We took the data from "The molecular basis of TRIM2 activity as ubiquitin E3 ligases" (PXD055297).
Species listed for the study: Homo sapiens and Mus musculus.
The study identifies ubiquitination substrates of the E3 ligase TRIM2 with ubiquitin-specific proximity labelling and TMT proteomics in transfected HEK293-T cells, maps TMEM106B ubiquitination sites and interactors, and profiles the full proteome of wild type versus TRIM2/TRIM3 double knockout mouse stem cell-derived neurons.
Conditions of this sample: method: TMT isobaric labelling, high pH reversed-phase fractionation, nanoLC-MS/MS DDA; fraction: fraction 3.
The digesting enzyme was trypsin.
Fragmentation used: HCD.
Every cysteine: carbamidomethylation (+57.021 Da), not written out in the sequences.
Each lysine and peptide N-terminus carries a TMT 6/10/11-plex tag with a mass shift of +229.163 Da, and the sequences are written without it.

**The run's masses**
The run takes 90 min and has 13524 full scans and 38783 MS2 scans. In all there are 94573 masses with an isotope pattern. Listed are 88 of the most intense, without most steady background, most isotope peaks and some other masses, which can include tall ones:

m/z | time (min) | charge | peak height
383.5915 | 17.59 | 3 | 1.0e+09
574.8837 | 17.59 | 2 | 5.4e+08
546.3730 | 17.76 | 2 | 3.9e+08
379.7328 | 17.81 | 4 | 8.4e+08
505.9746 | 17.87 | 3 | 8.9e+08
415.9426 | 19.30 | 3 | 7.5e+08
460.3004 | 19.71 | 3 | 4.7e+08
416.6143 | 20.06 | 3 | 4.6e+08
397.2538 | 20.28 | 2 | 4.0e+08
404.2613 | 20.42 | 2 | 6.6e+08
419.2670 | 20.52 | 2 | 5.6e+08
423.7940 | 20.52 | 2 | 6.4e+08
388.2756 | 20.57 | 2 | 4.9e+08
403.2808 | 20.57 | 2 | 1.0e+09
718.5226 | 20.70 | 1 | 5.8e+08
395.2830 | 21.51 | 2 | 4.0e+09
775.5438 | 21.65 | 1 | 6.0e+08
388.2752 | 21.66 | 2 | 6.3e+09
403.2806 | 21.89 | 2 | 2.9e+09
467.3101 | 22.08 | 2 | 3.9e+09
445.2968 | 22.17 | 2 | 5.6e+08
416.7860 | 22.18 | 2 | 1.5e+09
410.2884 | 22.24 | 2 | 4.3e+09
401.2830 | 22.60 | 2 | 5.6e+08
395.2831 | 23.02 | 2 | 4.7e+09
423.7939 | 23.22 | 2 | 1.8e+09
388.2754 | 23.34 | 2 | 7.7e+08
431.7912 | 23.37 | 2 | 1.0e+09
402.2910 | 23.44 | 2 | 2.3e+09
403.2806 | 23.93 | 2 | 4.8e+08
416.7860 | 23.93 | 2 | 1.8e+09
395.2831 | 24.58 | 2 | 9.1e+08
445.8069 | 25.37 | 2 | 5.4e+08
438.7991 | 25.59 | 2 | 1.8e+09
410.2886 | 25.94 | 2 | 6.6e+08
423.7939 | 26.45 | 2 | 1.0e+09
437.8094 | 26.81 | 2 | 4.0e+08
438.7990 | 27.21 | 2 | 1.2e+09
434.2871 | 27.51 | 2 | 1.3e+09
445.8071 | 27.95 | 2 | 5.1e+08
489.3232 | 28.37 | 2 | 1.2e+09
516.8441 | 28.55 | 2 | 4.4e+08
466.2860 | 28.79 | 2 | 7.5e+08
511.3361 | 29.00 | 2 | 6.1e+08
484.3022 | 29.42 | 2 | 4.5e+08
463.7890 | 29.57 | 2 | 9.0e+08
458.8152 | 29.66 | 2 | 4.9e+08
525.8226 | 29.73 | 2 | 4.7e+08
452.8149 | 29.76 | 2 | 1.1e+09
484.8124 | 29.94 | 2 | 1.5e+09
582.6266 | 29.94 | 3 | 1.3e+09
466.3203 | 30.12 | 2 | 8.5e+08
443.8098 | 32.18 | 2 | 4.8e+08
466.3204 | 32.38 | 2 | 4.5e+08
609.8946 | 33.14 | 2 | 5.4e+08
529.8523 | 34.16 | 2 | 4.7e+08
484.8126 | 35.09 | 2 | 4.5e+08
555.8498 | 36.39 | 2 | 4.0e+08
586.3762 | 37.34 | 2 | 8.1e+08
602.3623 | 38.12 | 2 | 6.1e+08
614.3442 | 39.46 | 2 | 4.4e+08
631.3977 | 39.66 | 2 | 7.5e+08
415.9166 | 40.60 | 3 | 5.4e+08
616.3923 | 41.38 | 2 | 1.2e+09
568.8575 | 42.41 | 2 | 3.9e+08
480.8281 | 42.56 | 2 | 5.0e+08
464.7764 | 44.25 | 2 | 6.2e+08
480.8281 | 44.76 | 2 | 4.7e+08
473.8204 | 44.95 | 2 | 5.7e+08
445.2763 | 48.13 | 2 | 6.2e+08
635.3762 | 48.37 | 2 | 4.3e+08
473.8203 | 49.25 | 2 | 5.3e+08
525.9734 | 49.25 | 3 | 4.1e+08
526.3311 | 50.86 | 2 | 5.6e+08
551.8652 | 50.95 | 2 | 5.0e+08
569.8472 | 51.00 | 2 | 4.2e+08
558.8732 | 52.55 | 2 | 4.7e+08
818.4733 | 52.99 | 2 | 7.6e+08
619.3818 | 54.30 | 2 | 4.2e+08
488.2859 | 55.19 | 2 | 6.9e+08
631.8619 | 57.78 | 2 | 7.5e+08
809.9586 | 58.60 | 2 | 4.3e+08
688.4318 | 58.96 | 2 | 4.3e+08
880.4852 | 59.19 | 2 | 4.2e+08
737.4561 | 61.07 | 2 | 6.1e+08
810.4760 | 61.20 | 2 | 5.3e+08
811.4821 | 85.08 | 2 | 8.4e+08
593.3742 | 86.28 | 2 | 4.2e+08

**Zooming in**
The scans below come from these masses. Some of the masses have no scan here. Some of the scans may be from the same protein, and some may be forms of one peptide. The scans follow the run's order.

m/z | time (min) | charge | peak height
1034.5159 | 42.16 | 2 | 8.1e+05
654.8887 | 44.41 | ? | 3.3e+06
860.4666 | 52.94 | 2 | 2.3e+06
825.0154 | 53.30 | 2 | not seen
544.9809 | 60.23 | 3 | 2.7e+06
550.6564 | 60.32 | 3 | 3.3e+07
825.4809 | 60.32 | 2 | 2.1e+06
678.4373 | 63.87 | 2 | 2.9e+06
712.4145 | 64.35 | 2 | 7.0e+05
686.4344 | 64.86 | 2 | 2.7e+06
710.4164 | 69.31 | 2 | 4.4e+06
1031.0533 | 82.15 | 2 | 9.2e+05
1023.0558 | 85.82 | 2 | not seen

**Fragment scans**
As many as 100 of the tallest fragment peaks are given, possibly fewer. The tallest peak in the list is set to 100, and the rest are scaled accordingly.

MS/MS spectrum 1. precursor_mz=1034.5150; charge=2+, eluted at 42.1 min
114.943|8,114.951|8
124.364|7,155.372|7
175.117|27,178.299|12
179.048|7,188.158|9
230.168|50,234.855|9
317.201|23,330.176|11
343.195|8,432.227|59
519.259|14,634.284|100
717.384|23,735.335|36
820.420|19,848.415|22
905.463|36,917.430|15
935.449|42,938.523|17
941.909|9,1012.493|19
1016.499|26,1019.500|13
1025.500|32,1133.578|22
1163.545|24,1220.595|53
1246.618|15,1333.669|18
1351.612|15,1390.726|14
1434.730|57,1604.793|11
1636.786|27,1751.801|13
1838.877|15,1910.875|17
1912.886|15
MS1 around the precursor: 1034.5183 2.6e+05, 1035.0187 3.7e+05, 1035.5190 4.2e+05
Sequence: SDSDTLSVETSPSSVATR (prob. 0.99)
Protein: DNA (cytosine-5)-methyltransferase 1 (Dnmt1, P13864)
Peak identities: 634.284: b4, 432.227: b2, 1434.730: y14, 1220.595: y12, 230.168: intact tag, 935.449: b7, 735.335: b5, 905.463: y9, 1025.500: precursor-H2O++, 175.117: y1, 1636.786: y16, 1016.499: b8-H2O, 1163.545: b9, 717.384: y7, 317.201: b1, 848.415: b6, 1133.578: y11, 820.420: a6, 1333.669: y13, 1351.612: b11, 917.430: b7-H2O, 519.259: b3, 1751.801: y17, 330.176: y3-NH3

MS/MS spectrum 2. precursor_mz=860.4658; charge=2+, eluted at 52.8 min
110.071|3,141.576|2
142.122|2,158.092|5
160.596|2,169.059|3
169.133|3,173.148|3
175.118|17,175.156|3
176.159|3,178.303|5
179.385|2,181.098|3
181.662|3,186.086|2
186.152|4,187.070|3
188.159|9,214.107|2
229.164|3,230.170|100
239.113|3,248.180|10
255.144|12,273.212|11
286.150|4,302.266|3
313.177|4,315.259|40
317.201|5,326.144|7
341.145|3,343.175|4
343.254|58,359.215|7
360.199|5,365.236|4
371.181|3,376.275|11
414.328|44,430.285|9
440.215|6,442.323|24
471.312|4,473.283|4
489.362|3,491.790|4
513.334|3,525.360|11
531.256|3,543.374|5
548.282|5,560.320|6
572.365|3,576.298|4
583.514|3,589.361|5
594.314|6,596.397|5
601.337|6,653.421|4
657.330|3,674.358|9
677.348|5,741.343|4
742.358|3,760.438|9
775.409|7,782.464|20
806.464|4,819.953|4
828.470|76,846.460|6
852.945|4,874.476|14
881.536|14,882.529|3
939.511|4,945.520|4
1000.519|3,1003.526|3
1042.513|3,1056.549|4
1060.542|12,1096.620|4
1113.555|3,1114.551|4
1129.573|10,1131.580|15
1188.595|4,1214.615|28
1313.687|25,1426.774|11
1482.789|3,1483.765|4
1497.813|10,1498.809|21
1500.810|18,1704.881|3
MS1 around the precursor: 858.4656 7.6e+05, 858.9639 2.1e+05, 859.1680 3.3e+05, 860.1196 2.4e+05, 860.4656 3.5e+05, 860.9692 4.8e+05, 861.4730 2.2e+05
Sequence: LVM[+15.9949]AGEVTNSLGQR (prob. 0.99)
Protein: DNA (cytosine-5)-methyltransferase 1 (Dnmt1, P13864)
Peak identities: 230.170: intact tag, 828.470: precursor-CH4SO++, 343.254: b1, 414.328: a2, 315.259: a1, 1214.615: y12-CH4SO, 1313.687: y13-CH4SO, 442.323: b2, 782.464: b6-CH4SO, 175.118: y1, 1131.580: y11, 874.476: y8, 881.536: b7-CH4SO, 1060.542: y10, 525.360: b3-CH4SO, 674.358: y6, 775.409: y7, 560.320: y5, 846.460: b6, 158.092: y1-NH3, 596.397: b4-CH4SO, 360.199: y3, 589.361: b3, 1096.620: b9-CH4SO, 473.283: y4, 653.421: b5-CH4SO, 343.175: y3-NH3, 1114.551: y11-NH3, 286.150: y2-NH3, 945.520: b7, 657.330: y6-NH3, 1003.526: y9, 1113.555: y11-H2O

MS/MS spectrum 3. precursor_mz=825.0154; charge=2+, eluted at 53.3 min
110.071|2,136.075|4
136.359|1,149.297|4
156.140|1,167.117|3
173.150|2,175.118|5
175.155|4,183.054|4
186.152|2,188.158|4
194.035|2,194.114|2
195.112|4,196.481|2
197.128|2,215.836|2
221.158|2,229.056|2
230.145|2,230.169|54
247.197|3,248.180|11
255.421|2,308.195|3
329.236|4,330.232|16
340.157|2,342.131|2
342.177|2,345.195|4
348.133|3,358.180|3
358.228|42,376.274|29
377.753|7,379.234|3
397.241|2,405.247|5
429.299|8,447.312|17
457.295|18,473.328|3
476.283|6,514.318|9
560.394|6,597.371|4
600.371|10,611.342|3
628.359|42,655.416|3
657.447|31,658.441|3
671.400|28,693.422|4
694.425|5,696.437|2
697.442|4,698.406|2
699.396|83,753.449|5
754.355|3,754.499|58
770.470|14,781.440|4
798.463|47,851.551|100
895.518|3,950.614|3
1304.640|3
Sequence: QVGNAVPPPLAK (prob. 0.99)
Protein: DNA (cytosine-5)-methyltransferase 1 (Dnmt1, P13864)
Peak identities: 851.551: y6, 699.396: b5, 754.499: y5, 230.169: intact tag, 798.463: b6, 358.228: b1, 628.359: b4, 657.447: y4, 376.274: y1, 671.400: a5, 457.295: b2, 447.312: y2, 330.232: a1, 770.470: a6, 514.318: b3, 429.299: a2, 476.283: int. PPPLA, 560.394: y3, 405.247: int. PPPL, 781.440: b6-NH3, 195.112: int. PP, 308.195: int. PPL, 379.234: int. PPLA, 895.518: b7, 167.117: int. PP-CO, 950.614: y7, 342.177: int. VGNA, 197.128: int. VP

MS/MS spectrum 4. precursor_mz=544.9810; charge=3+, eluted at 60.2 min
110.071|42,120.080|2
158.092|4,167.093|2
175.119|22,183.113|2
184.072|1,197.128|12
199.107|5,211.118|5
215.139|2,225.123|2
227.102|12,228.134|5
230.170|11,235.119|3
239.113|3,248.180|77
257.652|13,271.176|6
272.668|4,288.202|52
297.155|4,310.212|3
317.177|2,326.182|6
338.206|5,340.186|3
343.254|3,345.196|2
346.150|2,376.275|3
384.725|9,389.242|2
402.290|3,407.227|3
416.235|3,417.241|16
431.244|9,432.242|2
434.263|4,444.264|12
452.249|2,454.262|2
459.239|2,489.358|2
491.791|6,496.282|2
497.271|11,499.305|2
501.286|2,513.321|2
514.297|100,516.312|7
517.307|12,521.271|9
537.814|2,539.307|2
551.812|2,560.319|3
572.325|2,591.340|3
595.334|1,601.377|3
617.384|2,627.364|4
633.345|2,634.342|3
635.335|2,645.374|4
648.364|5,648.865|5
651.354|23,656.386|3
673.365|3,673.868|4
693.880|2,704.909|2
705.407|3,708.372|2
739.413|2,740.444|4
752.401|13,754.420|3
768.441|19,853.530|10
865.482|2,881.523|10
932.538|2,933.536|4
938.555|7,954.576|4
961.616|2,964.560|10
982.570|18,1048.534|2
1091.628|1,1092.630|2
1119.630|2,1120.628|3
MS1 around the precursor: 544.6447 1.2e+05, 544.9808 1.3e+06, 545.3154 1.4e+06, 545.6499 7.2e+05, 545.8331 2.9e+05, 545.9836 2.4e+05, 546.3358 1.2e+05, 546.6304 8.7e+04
Sequence: QLLN[-17.0265]SITHPEIR (prob. 0.50); else Q[-17.0265]LLNSITHPEIR (prob. 0.20)
Protein: Dephospho-CoA kinase domain-containing protein (Dcakd, Q8BHC4), if the peptide is right
Peak identities under the best match: 514.297: y4, 288.202: y2, 110.071: Imm-H, 651.354: y5, 175.119: y1, 768.441: b5, 982.570: b7, 417.241: y3, 752.401: y6, 257.652: y4++, 197.128: int. IT-H2O, 227.102: int. PE, 497.271: y4-NH3, 230.170: intact tag, 881.523: b6, 964.560: b7-H2O, 853.530: a6, 271.176: y2-NH3, 326.182: y5++, 199.107: int. PE-CO, 211.118: int. TH-CO, 673.868: b10++ M+1, 158.092: y1-NH3, 954.576: a7, 740.444: a5, 340.186: int. PEI, 673.365: b10++, 560.319: b8++, 1120.628: b8 M+1, 239.113: int. TH, 235.119: int. HP, 496.282: y4-H2O, 1119.630: b8, 539.307: precursor-NH3+++, 551.812: b8-NH3++, 865.482: y7, 317.177: y5-H2O++, 633.345: y5-H2O, 215.139: int. IT

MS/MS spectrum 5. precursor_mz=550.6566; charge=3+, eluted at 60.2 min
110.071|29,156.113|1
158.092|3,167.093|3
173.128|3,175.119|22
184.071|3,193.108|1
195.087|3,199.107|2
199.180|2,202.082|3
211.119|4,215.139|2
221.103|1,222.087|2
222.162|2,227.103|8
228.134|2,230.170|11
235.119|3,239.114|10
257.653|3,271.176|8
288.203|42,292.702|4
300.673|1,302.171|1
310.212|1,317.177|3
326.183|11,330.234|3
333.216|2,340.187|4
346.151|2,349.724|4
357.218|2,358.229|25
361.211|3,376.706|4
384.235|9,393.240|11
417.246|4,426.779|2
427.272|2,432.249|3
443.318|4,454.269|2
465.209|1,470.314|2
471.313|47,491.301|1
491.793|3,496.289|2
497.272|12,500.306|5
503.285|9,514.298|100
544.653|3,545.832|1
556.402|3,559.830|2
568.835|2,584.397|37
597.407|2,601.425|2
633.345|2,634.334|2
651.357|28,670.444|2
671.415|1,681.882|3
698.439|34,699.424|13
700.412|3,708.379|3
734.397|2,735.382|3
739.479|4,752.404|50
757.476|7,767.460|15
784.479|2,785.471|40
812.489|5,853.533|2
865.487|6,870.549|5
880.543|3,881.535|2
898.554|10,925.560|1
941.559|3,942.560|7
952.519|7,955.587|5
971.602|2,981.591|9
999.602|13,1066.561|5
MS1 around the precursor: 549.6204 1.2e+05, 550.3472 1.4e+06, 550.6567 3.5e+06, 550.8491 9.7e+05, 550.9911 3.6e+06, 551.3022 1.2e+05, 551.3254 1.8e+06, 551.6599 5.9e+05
Sequence: QLLNSITHPEIR (prob. 0.99)
Protein: Dephospho-CoA kinase domain-containing protein (Dcakd, Q8BHC4)
Peak identities: 514.298: y4, 752.404: y6, 471.313: b2, 288.203: y2, 785.471: b5, 584.397: b3, 698.439: b4, 110.071: Imm-H, 651.357: y5, 358.229: b1, 175.119: y1, 767.460: b5-H2O, 999.602: b7, 497.272: y4-NH3, 326.183: y5++, 230.170: intact tag, 898.554: b6, 239.114: int. TH, 981.591: b7-H2O, 227.103: int. PE, 271.176: y2-NH3, 952.519: y8, 757.476: a5, 865.487: y7, 1066.561: y9, 443.318: a2, 376.706: y6++, 417.246: y3, 211.119: int. TH-CO, 340.187: int. PEI, 257.653: y4++, 330.234: a1, 158.092: y1-NH3, 880.543: b6-H2O, 202.082: int. NS, 184.071: int. NS-H2O, 544.653: precursor-H2O+++, 681.882: b10++, 556.402: a3, 235.119: int. HP, 317.177: y5-H2O++, 735.382: y6-NH3, 633.345: y5-H2O, 634.334: y5-NH3, 881.535: b6-NH3, 568.835: b8++, 670.444: a4, 734.397: y6-H2O, 228.134: int. LN, 215.139: int. IT, 971.602: a7, 199.107: int. PE-CO, 559.830: b8-H2O++, 496.289: y4-H2O, 302.171: int. SIT, 221.103: int. TH-H2O, 465.209: int. THPE

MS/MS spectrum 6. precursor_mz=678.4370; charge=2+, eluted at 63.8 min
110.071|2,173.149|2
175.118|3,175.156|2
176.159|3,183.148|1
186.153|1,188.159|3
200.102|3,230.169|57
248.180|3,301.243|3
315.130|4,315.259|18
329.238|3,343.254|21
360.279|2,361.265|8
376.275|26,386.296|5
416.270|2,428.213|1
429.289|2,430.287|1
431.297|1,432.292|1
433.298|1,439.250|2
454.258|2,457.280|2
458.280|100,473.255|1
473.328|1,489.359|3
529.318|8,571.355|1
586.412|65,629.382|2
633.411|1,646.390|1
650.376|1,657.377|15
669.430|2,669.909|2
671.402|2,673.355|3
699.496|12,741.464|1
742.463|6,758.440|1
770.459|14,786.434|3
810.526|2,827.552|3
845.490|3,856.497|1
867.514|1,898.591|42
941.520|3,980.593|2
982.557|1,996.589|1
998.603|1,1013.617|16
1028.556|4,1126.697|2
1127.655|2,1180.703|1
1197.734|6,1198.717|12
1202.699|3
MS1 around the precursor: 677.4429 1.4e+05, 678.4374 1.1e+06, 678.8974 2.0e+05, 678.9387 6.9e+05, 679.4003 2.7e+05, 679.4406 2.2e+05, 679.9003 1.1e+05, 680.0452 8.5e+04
Sequence: IN[+0.9840]AQLPLK (prob. 0.99)
Protein: Dephospho-CoA kinase domain-containing protein (Dcakd, Q8BHC4)
Peak identities: 458.280: b2, 586.412: y3, 230.169: intact tag, 898.591: y6, 376.275: y1, 343.254: b1, 315.259: a1, 1013.617: y7, 657.377: b4, 770.459: b5, 699.496: y4, 529.318: b3, 742.463: a5, 315.130: int. N[+0.9840]AQ, 827.552: y5, 200.102: int. AQ, 489.359: y2, 629.382: a4, 669.430: precursor-H2O++, 980.593: b7, 810.526: y5-NH3, 996.589: y7-NH3, 430.287: a2, 867.514: b6, 428.213: int. N[+0.9840]AQL

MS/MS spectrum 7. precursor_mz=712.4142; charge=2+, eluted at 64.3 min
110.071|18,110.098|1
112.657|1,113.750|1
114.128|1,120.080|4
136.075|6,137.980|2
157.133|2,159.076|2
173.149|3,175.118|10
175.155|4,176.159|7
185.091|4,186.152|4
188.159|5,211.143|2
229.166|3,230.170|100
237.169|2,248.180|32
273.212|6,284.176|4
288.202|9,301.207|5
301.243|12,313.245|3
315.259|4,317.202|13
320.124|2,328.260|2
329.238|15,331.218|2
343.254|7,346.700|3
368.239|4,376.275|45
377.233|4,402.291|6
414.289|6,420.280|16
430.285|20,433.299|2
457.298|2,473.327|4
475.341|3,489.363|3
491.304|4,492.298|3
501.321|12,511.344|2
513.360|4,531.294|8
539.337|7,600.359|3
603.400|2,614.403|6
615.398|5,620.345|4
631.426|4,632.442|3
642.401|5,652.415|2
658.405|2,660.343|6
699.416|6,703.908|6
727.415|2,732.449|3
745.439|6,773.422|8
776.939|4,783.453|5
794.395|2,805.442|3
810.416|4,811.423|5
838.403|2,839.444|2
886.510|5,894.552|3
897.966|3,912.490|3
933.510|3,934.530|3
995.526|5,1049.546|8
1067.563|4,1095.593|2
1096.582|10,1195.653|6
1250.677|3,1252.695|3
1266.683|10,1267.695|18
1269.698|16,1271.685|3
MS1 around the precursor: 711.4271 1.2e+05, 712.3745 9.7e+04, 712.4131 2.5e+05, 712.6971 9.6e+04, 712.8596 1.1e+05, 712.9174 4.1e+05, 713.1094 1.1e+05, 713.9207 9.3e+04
Sequence: VTALW[+3.9949]EDK (prob. 0.90)
Protein: DNA (cytosine-5)-methyltransferase 1 (Dnmt1, P13864)
Peak identities: 230.170: intact tag, 376.275: y1, 430.285: b2, 329.238: b1, 301.243: a1, 501.321: b3, 614.403: b4, 402.291: a2, 703.908: precursor-NH3++, 810.416: y4, 473.327: a3, 491.304: y2, 620.345: y3, 933.510: b6, 1095.593: y7

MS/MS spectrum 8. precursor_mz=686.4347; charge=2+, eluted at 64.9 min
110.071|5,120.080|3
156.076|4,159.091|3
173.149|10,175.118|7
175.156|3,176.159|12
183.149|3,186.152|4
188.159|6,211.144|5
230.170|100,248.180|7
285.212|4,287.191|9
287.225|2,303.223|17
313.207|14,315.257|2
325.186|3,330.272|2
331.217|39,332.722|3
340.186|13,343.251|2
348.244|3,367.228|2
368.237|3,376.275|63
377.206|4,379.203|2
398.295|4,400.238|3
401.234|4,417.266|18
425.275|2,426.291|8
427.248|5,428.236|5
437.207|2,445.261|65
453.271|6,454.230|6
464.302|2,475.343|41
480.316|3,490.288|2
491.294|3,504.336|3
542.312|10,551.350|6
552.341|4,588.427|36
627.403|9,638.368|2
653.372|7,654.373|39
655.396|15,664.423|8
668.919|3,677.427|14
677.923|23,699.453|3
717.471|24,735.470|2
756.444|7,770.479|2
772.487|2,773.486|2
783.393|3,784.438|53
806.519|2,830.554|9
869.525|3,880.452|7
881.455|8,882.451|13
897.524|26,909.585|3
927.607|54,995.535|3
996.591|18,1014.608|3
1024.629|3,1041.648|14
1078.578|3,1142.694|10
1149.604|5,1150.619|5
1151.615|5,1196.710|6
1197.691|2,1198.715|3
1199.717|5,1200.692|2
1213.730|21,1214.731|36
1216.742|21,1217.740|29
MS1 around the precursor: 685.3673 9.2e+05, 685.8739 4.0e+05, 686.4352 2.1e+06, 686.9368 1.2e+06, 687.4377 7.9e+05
Sequence: TNPLEIVK (prob. 0.99)
Protein: Electrogenic aspartate/glutamate antiporter SLC25A12, mitochondrial (Slc25a12, Q8BH59) (or a close relative)
Peak identities: 230.170: intact tag, 445.261: b2, 376.275: y1, 927.607: y6, 784.438: b5, 475.343: y2, 331.217: b1, 588.427: y3, 897.524: b6, 717.471: y4, 677.923: precursor-NH3++, 996.591: b7, 417.266: a2, 303.223: a1, 655.396: b4, 677.427: precursor-H2O++, 1041.648: y7, 340.186: int. PLE, 542.312: b3, 627.403: a4, 830.554: y5, 756.444: a5, 454.230: int. NPLE, 453.271: int. PLEI, 427.248: b2-H2O, 428.236: b2-NH3, 211.144: int. PL, 552.341: int. PLEIV, 183.149: int. PL-CO, 869.525: a6, 699.453: y4-H2O, 325.186: int. NPL, 1024.629: y7-NH3, 638.368: b4-NH3, 464.302: y6++

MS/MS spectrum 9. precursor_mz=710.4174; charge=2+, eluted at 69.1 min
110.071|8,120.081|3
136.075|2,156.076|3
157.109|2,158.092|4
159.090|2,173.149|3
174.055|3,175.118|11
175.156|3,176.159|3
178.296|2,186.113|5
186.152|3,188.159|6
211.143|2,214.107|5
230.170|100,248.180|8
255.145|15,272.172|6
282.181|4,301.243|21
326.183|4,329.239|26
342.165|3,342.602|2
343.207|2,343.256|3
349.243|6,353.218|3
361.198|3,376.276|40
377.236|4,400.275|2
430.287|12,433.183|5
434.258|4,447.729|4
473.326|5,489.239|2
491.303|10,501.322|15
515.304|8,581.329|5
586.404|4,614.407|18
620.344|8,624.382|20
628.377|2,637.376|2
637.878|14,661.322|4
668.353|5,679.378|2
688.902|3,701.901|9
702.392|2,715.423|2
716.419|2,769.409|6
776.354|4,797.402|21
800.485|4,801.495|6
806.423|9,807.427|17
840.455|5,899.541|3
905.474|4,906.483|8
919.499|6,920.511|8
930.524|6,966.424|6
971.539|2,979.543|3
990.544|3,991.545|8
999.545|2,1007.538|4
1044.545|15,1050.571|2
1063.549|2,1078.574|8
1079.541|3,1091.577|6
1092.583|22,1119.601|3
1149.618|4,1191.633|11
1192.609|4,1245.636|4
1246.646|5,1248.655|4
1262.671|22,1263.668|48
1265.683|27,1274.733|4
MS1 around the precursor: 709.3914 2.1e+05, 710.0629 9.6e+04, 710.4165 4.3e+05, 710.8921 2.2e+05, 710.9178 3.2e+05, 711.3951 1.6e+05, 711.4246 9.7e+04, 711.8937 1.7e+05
Relative to scan 7, the neutral mass is about 3.99 Da lighter. Shared peaks include scan 7's b1, b2, b3, b4, y1, y2 and y3. Shifted by that mass: scan 7's y4 to 806.423.
Sequence: VTALWEDK (prob. 0.99)
Protein: DNA (cytosine-5)-methyltransferase 1 (Dnmt1, P13864)
Peak identities: 230.170: intact tag, 376.276: y1, 329.239: b1, 301.243: a1, 614.407: b4, 501.322: b3, 1044.545: b7, 430.287: b2, 491.303: y2, 806.423: y4, 701.901: precursor-NH3++, 620.344: y3, 919.499: y5, 473.326: a3, 800.485: b5, 990.544: y6, 159.090: Imm-W

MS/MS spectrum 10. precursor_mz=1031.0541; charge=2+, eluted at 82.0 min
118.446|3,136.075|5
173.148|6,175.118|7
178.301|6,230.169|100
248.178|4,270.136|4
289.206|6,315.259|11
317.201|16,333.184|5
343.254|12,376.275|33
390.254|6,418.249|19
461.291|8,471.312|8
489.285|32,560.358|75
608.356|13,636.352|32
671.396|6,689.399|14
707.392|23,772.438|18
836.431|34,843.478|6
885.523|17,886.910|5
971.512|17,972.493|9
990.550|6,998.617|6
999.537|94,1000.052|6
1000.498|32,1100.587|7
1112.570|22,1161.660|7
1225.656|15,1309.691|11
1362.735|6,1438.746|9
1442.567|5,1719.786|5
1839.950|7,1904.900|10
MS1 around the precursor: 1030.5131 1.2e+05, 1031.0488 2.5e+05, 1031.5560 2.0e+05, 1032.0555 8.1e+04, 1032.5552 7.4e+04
Sequence: STAFAEYILM[+15.9949]EPSK (prob. 0.99)
Protein: DNA (cytosine-5)-methyltransferase 1 (Dnmt1, P13864)
Peak identities: 230.169: intact tag, 560.358: y3, 836.431: b6, 376.275: y1, 636.352: b4, 489.285: b3, 707.392: b5, 1112.570: b8, 418.249: b2, 772.438: y5-CH4SO, 885.523: y6-CH4SO, 317.201: b1, 1225.656: b9, 689.399: y4, 608.356: a4, 461.291: a3, 1161.660: y8-CH4SO, 671.396: y4-H2O, 390.254: a2, 289.206: a1, 136.075: Imm-Y

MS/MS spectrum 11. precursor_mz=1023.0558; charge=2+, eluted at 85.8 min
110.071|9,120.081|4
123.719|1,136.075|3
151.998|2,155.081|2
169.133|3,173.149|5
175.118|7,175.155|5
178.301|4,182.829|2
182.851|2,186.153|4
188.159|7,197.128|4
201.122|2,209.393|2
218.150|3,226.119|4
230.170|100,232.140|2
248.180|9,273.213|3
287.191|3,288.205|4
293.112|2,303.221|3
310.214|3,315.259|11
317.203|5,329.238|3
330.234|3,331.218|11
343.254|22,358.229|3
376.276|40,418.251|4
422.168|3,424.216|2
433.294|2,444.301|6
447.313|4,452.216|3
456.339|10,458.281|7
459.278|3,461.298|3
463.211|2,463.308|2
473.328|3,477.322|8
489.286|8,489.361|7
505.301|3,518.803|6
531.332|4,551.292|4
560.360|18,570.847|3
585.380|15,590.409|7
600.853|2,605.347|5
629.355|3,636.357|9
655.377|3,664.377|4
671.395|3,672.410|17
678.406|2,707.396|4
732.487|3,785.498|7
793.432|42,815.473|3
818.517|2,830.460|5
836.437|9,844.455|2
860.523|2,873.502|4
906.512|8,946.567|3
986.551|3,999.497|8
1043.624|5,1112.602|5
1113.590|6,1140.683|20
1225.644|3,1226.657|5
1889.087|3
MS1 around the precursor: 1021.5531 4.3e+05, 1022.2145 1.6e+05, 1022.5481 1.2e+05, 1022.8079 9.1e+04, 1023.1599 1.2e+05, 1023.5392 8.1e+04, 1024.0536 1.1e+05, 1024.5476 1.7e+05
Against scan 10, this peptide measures about 16.00 Da lighter. The peaks in common include that scan's b1, b2, b3, b4, b5, b6, y1 and y3.
Sequence: STAFAEYILMEPSK (prob. 0.99)
Protein: DNA (cytosine-5)-methyltransferase 1 (Dnmt1, P13864)
Peak identities: 230.170: intact tag, 376.276: y1, 560.360: y3, 636.357: b4, 836.437: b6, 489.286: b3, 999.497: b7, 1112.602: b8, 605.347: y8++, 317.203: b1, 418.251: b2, 707.396: b5, 120.081: Imm-F, 136.075: Imm-Y, 671.395: y4-H2O, 461.298: a3, 463.308: y2

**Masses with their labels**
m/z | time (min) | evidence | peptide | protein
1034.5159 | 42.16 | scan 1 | SDSDTLSVETSPSSVATR | Dnmt1
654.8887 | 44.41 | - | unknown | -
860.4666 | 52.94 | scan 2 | LVM[+15.9949]AGEVTNSLGQR | Dnmt1
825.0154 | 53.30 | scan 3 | QVGNAVPPPLAK | Dnmt1
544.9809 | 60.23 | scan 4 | QLLN[-17.0265]SITHPEIR (uncertain) | Dcakd, if the peptide is right
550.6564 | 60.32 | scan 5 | QLLNSITHPEIR | Dcakd
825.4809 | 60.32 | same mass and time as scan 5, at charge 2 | QLLNSITHPEIR | Dcakd
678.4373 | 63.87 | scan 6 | IN[+0.9840]AQLPLK | Dcakd
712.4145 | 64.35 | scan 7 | VTALW[+3.9949]EDK | Dnmt1
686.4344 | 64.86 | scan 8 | TNPLEIVK | Slc25a12 (or a close relative)
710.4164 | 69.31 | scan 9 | VTALWEDK | Dnmt1
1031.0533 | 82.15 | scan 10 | STAFAEYILM[+15.9949]EPSK | Dnmt1
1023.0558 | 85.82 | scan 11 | STAFAEYILMEPSK | Dnmt1

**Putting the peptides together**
- Scans 1, 2, 3, 7, 9, 10 and 11: 5 peptides of DNA (cytosine-5)-methyltransferase 1 (Dnmt1, P13864). These scans cover residues 140-157, 486-499, 782-789, 1200-1213 and 1577-1588 of its 1620 residues.
- Scans 5 and 6: 2 peptides of Dephospho-CoA kinase domain-containing protein (Dcakd, Q8BHC4). These scans cover residues 81-92 and 159-166 of its 231 residues. Scan 4 may belong here too.